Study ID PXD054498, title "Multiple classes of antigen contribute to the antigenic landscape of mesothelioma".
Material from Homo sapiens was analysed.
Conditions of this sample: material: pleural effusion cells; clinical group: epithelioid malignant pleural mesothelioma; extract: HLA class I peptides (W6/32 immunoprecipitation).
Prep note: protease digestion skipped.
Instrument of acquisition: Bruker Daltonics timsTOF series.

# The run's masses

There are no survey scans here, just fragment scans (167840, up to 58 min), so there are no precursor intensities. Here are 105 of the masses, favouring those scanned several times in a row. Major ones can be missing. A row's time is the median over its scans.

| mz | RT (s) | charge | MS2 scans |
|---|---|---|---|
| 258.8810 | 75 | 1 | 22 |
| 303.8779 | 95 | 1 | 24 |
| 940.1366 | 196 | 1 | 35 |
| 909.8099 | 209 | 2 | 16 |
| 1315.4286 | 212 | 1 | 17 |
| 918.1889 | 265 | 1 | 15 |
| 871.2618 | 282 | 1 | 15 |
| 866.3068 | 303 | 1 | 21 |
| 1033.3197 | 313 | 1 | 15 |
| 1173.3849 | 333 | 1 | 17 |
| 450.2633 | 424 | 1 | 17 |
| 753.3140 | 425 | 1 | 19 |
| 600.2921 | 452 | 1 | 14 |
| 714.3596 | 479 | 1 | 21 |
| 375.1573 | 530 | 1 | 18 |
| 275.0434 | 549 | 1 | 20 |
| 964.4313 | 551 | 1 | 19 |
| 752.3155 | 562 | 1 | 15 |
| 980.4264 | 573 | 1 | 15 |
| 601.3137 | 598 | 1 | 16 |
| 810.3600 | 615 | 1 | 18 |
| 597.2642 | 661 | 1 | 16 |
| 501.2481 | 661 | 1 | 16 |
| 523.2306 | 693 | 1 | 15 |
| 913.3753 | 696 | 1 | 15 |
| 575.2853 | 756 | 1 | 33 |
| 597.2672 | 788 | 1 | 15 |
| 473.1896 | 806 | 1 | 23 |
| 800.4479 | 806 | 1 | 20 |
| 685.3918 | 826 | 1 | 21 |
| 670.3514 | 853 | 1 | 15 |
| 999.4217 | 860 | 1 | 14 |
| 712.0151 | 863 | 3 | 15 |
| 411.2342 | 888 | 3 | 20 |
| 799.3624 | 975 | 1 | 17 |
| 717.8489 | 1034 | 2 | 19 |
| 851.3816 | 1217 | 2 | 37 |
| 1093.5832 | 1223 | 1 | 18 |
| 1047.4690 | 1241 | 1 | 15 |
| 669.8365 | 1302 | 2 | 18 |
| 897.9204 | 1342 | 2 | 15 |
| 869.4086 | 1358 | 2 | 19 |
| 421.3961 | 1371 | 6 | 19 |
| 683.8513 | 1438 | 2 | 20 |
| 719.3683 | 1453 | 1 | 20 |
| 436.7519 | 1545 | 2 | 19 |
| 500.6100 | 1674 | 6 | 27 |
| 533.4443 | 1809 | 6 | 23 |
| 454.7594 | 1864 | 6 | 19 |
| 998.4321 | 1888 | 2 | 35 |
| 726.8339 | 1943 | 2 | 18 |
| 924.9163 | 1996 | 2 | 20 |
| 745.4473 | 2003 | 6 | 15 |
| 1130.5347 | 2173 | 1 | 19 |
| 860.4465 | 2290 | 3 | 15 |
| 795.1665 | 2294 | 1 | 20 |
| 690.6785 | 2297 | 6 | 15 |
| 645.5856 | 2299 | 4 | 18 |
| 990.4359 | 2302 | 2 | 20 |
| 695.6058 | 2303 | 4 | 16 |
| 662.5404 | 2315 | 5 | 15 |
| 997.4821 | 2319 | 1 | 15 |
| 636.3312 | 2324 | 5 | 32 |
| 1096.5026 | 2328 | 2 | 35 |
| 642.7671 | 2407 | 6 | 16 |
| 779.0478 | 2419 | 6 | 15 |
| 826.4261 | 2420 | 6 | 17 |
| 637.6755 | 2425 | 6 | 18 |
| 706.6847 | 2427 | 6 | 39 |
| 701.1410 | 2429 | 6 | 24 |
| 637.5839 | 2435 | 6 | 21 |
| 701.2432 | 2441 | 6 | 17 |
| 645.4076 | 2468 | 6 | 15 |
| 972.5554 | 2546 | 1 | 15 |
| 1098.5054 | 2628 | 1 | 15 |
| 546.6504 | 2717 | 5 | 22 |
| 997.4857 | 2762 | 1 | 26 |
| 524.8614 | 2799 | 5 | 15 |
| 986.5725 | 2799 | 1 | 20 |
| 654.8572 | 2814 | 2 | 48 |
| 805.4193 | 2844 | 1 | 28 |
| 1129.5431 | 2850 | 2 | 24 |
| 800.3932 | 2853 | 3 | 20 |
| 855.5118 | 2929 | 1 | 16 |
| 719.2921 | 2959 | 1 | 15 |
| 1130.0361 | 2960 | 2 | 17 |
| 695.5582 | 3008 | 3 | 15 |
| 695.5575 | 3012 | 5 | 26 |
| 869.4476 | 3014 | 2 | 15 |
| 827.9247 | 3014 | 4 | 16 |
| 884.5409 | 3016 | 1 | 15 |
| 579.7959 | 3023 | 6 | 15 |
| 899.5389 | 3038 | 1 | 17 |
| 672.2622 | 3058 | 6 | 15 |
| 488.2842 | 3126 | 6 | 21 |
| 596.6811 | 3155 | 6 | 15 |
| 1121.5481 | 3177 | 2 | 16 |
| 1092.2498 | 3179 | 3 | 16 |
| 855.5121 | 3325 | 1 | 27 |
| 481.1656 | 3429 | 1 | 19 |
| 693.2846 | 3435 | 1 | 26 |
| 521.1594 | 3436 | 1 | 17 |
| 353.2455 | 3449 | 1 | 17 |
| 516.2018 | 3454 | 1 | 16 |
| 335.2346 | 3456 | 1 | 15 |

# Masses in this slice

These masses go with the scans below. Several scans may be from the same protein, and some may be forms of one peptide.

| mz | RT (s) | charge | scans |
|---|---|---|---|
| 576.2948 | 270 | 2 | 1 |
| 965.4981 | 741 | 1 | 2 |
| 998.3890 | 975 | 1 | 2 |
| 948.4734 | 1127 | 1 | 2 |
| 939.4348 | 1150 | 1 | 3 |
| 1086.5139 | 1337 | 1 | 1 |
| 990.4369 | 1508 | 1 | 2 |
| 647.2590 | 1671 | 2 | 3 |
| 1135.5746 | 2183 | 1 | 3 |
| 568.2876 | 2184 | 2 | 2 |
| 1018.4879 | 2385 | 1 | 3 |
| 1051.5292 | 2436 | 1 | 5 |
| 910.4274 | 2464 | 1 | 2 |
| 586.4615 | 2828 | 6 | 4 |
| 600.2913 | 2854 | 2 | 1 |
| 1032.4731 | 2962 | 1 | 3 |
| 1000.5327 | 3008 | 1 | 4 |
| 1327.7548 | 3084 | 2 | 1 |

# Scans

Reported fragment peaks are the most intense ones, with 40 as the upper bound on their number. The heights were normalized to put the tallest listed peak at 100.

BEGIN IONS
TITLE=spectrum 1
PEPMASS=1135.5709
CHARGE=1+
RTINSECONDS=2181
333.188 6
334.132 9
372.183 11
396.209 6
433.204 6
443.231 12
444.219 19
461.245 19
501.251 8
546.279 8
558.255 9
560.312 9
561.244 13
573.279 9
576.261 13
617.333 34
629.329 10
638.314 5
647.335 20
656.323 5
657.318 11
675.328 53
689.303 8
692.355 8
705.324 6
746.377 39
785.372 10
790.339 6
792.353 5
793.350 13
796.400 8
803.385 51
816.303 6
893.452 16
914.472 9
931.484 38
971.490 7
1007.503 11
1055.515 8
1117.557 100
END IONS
Matched peaks: y2 +KW = 333.188 | y3 +Q = 461.245 | y4 +V = 560.312 | y5 +G = 617.333 | y6 +E = 746.377 | y7 +F = 893.452 | b5 = 576.261 | b6 +V = 675.328 | b7 +Q = 803.385 | b8 +K = 931.484 | y3-H2O = 443.231 | b5-H2O = 558.255 | b6-H2O = 657.318 | b7-H2O = 785.372 | a6 = 647.335 | parent-H2O = 1117.557 | internal FEG = 334.132 | internal FEGV = 433.204
Possible peptides:
* ELFEGVQKW - 99%
Protein: Protein regulator of cytokinesis 1 (PRC1, O43663)

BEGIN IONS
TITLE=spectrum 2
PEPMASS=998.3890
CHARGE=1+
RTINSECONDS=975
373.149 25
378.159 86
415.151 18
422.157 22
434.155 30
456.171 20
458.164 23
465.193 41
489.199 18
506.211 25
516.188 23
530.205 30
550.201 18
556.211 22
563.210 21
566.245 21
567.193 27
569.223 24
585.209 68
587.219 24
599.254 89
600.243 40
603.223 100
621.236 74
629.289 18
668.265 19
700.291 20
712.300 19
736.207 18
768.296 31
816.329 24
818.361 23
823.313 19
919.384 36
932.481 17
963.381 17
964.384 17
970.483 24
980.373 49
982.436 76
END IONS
Matched peaks: y3 +PDF = 378.159 | y4 +S = 465.193 | y5 +T = 566.245 | y7 +SD = 768.296 | b6 = 621.236 | b4-H2O = 415.151 | b5-H2O = 516.188 | b6-H2O = 603.223 | b7-H2O = 700.291 | parent-H2O = 980.373
Possible peptides:
* TESDTSPDF - 99%
Protein: Chromatin modification-related protein MEAF6 (MEAF6, Q9HAF1)

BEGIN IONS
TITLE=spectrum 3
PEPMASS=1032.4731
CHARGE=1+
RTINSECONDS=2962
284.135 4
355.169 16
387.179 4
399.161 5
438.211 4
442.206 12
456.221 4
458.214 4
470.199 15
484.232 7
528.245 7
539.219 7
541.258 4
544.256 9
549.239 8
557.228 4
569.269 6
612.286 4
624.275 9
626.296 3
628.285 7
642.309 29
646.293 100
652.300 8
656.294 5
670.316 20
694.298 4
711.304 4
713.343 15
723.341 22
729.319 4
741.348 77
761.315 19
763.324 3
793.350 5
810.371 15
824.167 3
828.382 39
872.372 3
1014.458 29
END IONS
Matched peaks: y4 = 549.239 | y5 +P = 646.293 | y6 +D = 761.315 | b4 = 387.179 | b5 +P = 484.232 | b6 +W = 670.316 | b7 +A = 741.348 | b8 +S = 828.382 | y5-H2O = 628.285 | b6-H2O = 652.300 | b7-H2O = 723.341 | b8-H2O = 810.371 | a6 = 642.309 | a7 = 713.343 | parent-H2O = 1014.458 | internal PW = 284.135 | internal PWA = 355.169 | internal DPW = 399.161 | internal PWAS = 442.206 | internal DPWA = 470.199
Possible peptides:
* TAVDPWASW - 99%
Protein: Zinc finger protein 606 (ZNF606, Q8WXB4)

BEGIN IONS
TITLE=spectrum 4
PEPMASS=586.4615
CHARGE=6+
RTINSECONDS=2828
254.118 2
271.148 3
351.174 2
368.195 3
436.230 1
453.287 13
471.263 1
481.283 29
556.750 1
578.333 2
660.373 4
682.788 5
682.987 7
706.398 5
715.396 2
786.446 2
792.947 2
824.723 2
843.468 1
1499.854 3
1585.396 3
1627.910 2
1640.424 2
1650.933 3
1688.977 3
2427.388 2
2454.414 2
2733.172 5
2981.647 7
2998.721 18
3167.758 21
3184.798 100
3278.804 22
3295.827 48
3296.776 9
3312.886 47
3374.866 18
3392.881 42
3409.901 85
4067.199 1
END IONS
Matched peaks: no assignments
Possible peptides: no peptide assigned

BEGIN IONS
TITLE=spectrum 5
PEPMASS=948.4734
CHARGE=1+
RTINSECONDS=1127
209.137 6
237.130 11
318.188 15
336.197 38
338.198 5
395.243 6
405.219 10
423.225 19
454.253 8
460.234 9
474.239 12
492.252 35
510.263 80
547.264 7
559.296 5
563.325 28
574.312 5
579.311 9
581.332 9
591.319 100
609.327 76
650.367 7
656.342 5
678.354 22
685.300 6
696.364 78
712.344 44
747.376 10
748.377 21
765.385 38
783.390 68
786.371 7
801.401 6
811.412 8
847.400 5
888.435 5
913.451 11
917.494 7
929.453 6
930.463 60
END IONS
Matched peaks: y7 = 712.344 | y8 +V = 811.412 | b2 +HV = 237.130 | b3 +V = 336.197 | b4 +S = 423.225 | b5 +S = 510.263 | b6 +V = 609.327 | b7 +S = 696.364 | b8 +S = 783.390 | b4-H2O = 405.219 | b5-H2O = 492.252 | b6-H2O = 591.319 | b7-H2O = 678.354 | b8-H2O = 765.385 | a2 = 209.137 | a6 = 581.332 | parent-H2O = 930.463
Possible peptides:
* HVVSSVSSF - 99%
Protein: HEAT repeat-containing protein 5A (HEATR5A, Q86XA9)

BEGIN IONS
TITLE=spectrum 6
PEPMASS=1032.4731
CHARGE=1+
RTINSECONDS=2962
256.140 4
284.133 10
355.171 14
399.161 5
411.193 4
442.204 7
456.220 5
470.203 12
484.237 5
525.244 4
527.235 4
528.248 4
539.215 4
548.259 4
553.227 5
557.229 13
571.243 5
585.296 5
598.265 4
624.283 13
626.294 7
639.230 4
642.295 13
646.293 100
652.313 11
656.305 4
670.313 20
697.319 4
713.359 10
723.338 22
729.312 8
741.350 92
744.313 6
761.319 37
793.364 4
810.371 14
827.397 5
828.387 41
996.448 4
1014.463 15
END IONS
Same precursor as scan 3 and at about the same time. The peaks in common include that scan's b5, b6, b7, b8, y5 and y6.
Matched peaks: y5 = 646.293 | y6 +D = 761.319 | b5 = 484.237 | b6 +W = 670.313 | b7 +A = 741.350 | b8 +S = 828.387 | b7-H2O = 723.338 | b8-H2O = 810.371 | a7 = 713.359 | parent-H2O = 1014.463 | internal PW-CO = 256.140 | internal PW = 284.133 | internal PWA = 355.171 | internal DPW = 399.161 | internal PWAS = 442.204 | internal DPWA = 470.203
Possible peptides:
* TAVDPWASW - 99%
Protein: Zinc finger protein 606 (ZNF606, Q8WXB4)

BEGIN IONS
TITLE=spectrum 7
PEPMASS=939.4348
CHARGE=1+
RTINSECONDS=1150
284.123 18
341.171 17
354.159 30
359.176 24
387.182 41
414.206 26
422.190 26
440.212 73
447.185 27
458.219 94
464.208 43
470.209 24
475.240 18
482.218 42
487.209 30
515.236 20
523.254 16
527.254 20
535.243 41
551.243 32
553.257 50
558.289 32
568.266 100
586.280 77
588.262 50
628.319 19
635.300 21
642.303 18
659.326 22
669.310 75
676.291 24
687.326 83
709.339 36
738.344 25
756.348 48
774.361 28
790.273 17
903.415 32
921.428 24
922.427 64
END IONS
Matched peaks: y3 +TSF = 354.159 | y4 +Q = 482.218 | y5 +A = 553.257 | y7 +GV = 709.339 | b4 = 387.182 | b5 +A = 458.219 | b6 +Q = 586.280 | b7 +T = 687.326 | b8 +S = 774.361 | y4-H2O = 464.208 | y5-H2O = 535.243 | y6-NH3 = 635.300 | b5-H2O = 440.212 | b6-H2O = 568.266 | b7-H2O = 669.310 | b8-H2O = 756.348 | a6 = 558.289 | a7 = 659.326 | parent-H2O = 921.428 | parent-NH3 = 922.427
Possible peptides:
* TEGVAQTSF - 60%
* EKEAQTSF - 40%
Another sequence also explains some of the peaks.
Protein: HLA class II histocompatibility antigen, DO alpha chain (HLA-DOA, P06340), if the peptide is right

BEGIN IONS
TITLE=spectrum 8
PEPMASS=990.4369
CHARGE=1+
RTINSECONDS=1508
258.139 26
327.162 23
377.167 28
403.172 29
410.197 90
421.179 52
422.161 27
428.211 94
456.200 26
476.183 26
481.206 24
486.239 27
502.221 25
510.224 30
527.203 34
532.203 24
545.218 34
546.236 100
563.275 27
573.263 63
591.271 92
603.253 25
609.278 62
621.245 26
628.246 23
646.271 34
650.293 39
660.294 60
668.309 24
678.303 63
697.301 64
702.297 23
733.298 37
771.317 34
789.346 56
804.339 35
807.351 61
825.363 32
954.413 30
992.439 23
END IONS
Matched peaks: y4 = 545.218 | y5 +T = 646.271 | y6 +S = 733.298 | y7 +A = 804.339 | b3 +SVA = 258.139 | b6 +STY = 609.278 | b8 +SE = 825.363 | y4-H2O = 527.203 | y5-H2O = 628.246 | b4-H2O = 327.162 | b5-H2O = 428.211 | b6-H2O = 591.271 | b7-H2O = 678.303 | b8-H2O = 807.351
Possible peptides:
* SVASTYSEF - 99%
Protein: Protein regulator of cytokinesis 1 (PRC1, O43663)

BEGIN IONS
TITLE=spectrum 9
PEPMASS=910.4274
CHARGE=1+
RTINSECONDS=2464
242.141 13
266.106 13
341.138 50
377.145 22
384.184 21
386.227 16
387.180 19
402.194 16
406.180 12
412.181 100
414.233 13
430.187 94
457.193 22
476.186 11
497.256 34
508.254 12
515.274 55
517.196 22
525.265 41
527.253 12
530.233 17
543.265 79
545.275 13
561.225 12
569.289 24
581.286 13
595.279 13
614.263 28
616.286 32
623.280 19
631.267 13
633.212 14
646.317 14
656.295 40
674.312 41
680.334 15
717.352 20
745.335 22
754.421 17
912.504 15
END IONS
Matched peaks: y7 = 680.334 | b5 = 430.187 | b6 +I = 543.265 | b7 +M = 674.312 | b8 +A = 745.335 | b4-H2O = 341.138 | b5-H2O = 412.181 | b6-H2O = 525.265 | b7-H2O = 656.295 | a5 = 402.194 | a6 = 515.274 | a7 = 646.317 | a8 = 717.352
Possible peptides:
* ETAGAIMAF - 99%
Protein: Equilibrative nucleoside transporter 1 (SLC29A1, Q99808)

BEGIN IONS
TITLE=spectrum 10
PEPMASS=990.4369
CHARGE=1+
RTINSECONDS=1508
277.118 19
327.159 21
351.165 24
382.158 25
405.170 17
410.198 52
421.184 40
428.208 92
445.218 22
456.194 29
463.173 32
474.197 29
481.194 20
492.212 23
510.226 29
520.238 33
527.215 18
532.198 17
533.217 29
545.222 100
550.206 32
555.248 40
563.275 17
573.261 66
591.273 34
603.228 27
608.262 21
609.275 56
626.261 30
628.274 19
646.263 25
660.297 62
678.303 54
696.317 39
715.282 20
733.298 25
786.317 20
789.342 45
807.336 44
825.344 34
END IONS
Same precursor as scan 8 and at about the same time. Recurring here: scan 8's b6, b8, y4, y5 and y6.
Matched peaks: y3 +SEF = 382.158 | y4 +Y = 545.222 | y5 +T = 646.263 | y6 +S = 733.298 | b6 = 609.275 | b7 +S = 696.317 | b8 +E = 825.344 | y2-H2O = 277.118 | y4-H2O = 527.215 | y6-H2O = 715.282 | y7-H2O = 786.317 | b4-H2O = 327.159 | b5-H2O = 428.208 | b6-H2O = 591.273 | b7-H2O = 678.303 | b8-H2O = 807.336 | internal TYSE = 481.194
Possible peptides:
* SVASTYSEF - 99%
Protein: Protein regulator of cytokinesis 1 (PRC1, O43663)

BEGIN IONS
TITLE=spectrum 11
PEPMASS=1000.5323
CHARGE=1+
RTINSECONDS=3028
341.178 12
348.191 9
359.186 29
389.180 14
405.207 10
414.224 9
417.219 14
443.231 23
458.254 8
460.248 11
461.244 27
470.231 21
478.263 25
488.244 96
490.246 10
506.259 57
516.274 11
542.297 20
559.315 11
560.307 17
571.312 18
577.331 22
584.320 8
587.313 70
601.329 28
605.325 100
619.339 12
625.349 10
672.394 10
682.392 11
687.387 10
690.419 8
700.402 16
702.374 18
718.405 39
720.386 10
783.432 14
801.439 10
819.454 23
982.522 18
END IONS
Matched peaks: b4 = 359.186 | b5 +F = 506.259 | b6 +V = 605.325 | b7 +L = 718.405 | b8 +T = 819.454 | b4-H2O = 341.178 | b5-H2O = 488.244 | b6-H2O = 587.313 | b7-H2O = 700.402 | b8-H2O = 801.439 | a5 = 478.263 | a6 = 577.331 | a7 = 690.419 | parent-H2O = 982.522 | internal VTF = 348.191
Possible peptides:
* SAVTFVLTY - 95%
Protein: SH2 domain-containing protein 2A (SH2D2A, Q9NP31)

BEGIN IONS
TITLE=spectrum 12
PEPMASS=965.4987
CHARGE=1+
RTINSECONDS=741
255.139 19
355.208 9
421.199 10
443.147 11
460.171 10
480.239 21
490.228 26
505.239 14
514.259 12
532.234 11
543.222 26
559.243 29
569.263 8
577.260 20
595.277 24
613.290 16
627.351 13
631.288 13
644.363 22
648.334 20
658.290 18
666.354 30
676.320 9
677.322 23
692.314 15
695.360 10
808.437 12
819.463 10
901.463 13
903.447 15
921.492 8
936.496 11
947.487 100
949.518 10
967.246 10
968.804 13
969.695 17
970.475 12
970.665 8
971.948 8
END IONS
Matched peaks: y6 = 644.363 | b4 = 421.199 | b6 +SS = 595.277 | y6-NH3 = 627.351 | b5-H2O = 490.228 | b6-H2O = 577.260 | b7-H2O = 676.320 | parent-H2O = 947.487
Possible peptides:
* GTYVSSVPR - 90%
Protein: HLA class II histocompatibility antigen, DO alpha chain (HLA-DOA, P06340)

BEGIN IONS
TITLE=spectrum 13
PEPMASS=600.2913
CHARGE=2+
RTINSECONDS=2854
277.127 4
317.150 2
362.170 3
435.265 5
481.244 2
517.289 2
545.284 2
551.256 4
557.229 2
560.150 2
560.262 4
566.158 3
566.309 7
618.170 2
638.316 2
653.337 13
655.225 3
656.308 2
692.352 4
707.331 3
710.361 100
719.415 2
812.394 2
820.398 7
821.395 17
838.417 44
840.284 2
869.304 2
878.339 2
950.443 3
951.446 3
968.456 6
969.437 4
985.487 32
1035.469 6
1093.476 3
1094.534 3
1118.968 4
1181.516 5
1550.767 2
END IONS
Matched peaks: y3 +RIF = 435.265 | y4 +M = 566.309 | y5 +S = 653.337 | y6 +G = 710.361 | y7 +Q = 838.417 | y8 +F = 985.487 | b3 +DVF = 362.170 | y6-H2O = 692.352 | y7-H2O = 820.398 | y7-NH3 = 821.395 | y8-NH3 = 968.456
Possible peptides:
* DVFQGSMRIF - 99%
Protein: Ubiquitin carboxyl-terminal hydrolase 39 (USP39, Q53GS9)

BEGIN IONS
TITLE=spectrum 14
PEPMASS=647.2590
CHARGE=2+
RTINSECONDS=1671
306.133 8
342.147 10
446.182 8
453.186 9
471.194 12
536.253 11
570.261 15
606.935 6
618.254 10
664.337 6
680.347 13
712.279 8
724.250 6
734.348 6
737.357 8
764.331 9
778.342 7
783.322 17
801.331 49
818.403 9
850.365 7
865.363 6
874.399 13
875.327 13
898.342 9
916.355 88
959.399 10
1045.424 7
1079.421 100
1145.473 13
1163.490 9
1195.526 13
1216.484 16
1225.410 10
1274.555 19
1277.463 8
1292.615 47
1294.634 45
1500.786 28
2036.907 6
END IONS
Matched peaks: y2 +HW = 342.147 | y3 +E = 471.194 | y4 +V = 570.261 | y6 +CQ = 801.331 | y7 +D = 916.355 | y8 +Y = 1079.421 | b6 = 724.250 | y3-H2O = 453.186 | y6-H2O = 783.322 | y7-H2O = 898.342
Possible peptides:
* DVYDCQVEHW - 99%
Protein: HLA class II histocompatibility antigen, DO alpha chain (HLA-DOA, P06340)

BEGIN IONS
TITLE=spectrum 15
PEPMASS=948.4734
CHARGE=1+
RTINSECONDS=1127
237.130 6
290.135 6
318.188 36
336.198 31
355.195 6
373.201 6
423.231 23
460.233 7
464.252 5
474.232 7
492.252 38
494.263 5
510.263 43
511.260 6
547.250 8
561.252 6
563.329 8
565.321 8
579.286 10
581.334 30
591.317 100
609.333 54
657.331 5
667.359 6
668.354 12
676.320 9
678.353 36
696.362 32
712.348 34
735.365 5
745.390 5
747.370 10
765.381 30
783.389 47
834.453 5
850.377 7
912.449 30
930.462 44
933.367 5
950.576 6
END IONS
The same precursor as scan 5 and at about the same time. Recurring here: that scan's b2, b3, b4, b5, b6, b7, b8 and y7.
Matched peaks: y7 = 712.348 | b2 +HV = 237.130 | b3 +V = 336.198 | b4 +S = 423.231 | b5 +S = 510.263 | b6 +V = 609.333 | b7 +S = 696.362 | b8 +S = 783.389 | b5-H2O = 492.252 | b6-H2O = 591.317 | b7-H2O = 678.353 | b8-H2O = 765.381 | a6 = 581.334 | parent-H2O = 930.462 | internal VVSS = 373.201 | b5 13C = 511.260
Possible peptides:
* HVVSSVSSF - 99%
Protein: HEAT repeat-containing protein 5A (HEATR5A, Q86XA9)

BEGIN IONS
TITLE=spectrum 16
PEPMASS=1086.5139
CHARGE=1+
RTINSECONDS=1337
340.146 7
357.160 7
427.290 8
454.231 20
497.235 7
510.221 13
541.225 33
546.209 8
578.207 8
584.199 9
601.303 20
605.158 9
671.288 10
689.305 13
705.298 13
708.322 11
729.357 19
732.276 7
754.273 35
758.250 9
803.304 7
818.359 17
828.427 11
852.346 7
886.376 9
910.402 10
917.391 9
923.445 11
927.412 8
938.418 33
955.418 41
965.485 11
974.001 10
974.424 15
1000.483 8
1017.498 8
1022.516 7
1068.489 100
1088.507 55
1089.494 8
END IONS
Matched peaks: y4 = 454.231 | y5 +F = 601.303 | y6 +Q = 729.357 | y7 +V = 828.427 | b7 = 818.359 | b8 +H = 955.418 | a8 = 927.412
Possible peptides:
* EEVQFGQHL - 99%
Protein: Ribosomal oxygenase 1 (RIOX1, Q9H6W3)

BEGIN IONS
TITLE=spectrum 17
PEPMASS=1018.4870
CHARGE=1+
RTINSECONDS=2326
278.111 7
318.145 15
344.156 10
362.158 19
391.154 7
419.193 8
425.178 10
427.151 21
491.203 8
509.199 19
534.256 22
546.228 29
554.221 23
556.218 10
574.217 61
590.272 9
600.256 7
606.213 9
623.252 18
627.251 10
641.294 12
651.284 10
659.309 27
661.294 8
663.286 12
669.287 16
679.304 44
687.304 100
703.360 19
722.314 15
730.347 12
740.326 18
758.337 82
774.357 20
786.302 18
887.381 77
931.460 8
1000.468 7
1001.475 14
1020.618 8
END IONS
Matched peaks: y8 = 931.460 | b4 = 427.151 | b5 +F = 574.217 | b6 +L = 687.304 | b7 +A = 758.337 | b8 +E = 887.381 | b5-H2O = 556.218 | b6-H2O = 669.287 | b7-H2O = 740.326 | a5 = 546.228 | a6 = 659.309 | a7 = 730.347 | parent-H2O = 1000.468
Possible peptides:
* SHSDFLAEL - 99%
Protein: Integrin alpha-M (ITGAM, P11215)

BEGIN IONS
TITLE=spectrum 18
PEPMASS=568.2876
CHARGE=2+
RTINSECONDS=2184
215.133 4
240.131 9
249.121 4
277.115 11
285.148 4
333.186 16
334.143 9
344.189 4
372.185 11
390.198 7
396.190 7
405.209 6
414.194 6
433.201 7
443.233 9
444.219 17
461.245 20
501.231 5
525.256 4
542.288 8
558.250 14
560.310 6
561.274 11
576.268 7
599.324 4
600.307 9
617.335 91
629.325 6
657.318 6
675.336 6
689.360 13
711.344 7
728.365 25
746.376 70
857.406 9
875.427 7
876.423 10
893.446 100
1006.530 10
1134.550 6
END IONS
Same neutral mass as scan 1, at another charge and at about the same time. Shared peaks include scan 1's b5, b6, y2, y3, y4, y5, y6 and y7.
Matched peaks: y2 +KW = 333.186 | y3 +Q = 461.245 | y4 +V = 560.310 | y5 +G = 617.335 | y6 +E = 746.376 | y7 +F = 893.446 | y8 +L = 1006.530 | b3 +ELF = 390.198 | b5 +EG = 576.268 | b6 +V = 675.336 | y3-H2O = 443.233 | y3-NH3 = 444.219 | y5-NH3 = 600.307 | y6-H2O = 728.365 | y7-H2O = 875.427 | y7-NH3 = 876.423 | b3-H2O = 372.185 | b4-H2O = 501.231 | b5-H2O = 558.250 | b6-H2O = 657.318 | a2 = 215.133 | internal FE-CO = 249.121 | internal FE = 277.115 | internal GVQ = 285.148 | internal EGVQ = 414.194 | internal FEGV = 433.201
Possible peptides:
* ELFEGVQKW - 99%
Protein: Protein regulator of cytokinesis 1 (PRC1, O43663)

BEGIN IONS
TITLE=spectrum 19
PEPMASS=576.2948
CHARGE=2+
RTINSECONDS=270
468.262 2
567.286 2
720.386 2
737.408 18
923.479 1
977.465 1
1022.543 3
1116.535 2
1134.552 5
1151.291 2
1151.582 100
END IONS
Matched peaks: y3 +HRR = 468.262 | y6 +PTA = 737.408 | y8 +AD = 923.479 | y9 +V = 1022.543 | b9 = 977.465 | y6-NH3 = 720.386 | parent-H2O^2 = 567.286 | parent = 1151.582
Possible peptides:
* EVADPTAHRR - 99%
Protein: KN motif and ankyrin repeat domain-containing protein 2 (KANK2, Q63ZY3)

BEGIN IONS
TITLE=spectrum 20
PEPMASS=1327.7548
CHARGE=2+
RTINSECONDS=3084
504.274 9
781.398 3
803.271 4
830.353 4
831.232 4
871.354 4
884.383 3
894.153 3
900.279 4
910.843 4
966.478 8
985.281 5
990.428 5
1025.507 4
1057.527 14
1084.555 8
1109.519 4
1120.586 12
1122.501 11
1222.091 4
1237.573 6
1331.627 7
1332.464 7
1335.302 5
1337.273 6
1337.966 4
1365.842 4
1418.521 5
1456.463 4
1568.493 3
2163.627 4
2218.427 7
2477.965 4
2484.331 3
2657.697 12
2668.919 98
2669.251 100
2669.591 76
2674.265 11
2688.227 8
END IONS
Matched peaks: no assignments
Possible peptides: not identified

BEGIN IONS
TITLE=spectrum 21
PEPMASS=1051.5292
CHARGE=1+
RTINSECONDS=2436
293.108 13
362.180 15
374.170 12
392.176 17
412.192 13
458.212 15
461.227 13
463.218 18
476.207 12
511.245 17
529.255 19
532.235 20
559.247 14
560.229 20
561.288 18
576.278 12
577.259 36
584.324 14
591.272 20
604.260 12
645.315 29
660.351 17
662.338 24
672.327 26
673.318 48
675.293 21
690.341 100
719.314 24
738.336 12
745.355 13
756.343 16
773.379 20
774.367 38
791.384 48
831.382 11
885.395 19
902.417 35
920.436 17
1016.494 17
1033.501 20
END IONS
Matched peaks: y3 +TEL = 362.180 | y6 +ANL = 660.351 | b2 +EY = 293.108 | b3 +V = 392.176 | b4 +A = 463.218 | b5 +N = 577.259 | b6 +L = 690.341 | b7 +T = 791.384 | b8 +E = 920.436 | b5-H2O = 559.247 | b5-NH3 = 560.229 | b6-H2O = 672.327 | b6-NH3 = 673.318 | b7-H2O = 773.379 | b7-NH3 = 774.367 | b8-H2O = 902.417 | a6 = 662.338 | parent-H2O = 1033.501
Possible peptides:
* EYVANLTEL - 99%
Protein: SWI/SNF-related matrix-associated actin-dependent regulator of chromatin subfamily A member 4 (SMARCA4, P51532)

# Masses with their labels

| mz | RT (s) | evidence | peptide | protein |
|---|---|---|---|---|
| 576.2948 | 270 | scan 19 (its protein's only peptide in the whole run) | EVADPTAHRR | KANK2 (rests on one peptide) |
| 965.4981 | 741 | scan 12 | GTYVSSVPR | HLA-DOA |
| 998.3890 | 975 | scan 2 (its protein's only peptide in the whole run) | TESDTSPDF | MEAF6 (rests on one peptide) |
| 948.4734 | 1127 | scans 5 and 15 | HVVSSVSSF | HEATR5A |
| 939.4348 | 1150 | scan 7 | TEGVAQTSF (uncertain) | HLA-DOA, if the peptide is right |
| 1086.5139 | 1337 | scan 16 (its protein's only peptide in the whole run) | EEVQFGQHL | RIOX1 (rests on one peptide) |
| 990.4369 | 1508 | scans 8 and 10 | SVASTYSEF | PRC1 |
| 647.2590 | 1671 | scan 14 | DVYDCQVEHW | HLA-DOA |
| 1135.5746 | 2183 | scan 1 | ELFEGVQKW | PRC1 |
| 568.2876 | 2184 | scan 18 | ELFEGVQKW | PRC1 |
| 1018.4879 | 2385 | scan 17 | SHSDFLAEL | ITGAM |
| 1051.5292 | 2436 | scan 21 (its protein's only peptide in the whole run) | EYVANLTEL | SMARCA4 (rests on one peptide) |
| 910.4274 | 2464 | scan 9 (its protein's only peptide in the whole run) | ETAGAIMAF | SLC29A1 (rests on one peptide) |
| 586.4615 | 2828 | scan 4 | unknown | - |
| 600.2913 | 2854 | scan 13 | DVFQGSMRIF | USP39 |
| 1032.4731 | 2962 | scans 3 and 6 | TAVDPWASW | ZNF606 |
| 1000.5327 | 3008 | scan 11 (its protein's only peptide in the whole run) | SAVTFVLTY | SH2D2A (rests on one peptide) |
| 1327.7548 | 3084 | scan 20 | unknown | - |

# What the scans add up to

- Scans 1, 8, 10 and 18: 2 peptides of Protein regulator of cytokinesis 1 (PRC1, O43663). These scans cover residues 350-358 and 574-582 of its 620 residues.
- Scans 12 and 14: 2 peptides of HLA class II histocompatibility antigen, DO alpha chain (HLA-DOA, P06340). These scans cover residues 185-194 and 242-250 of its 250 residues. Scan 7 may belong here too.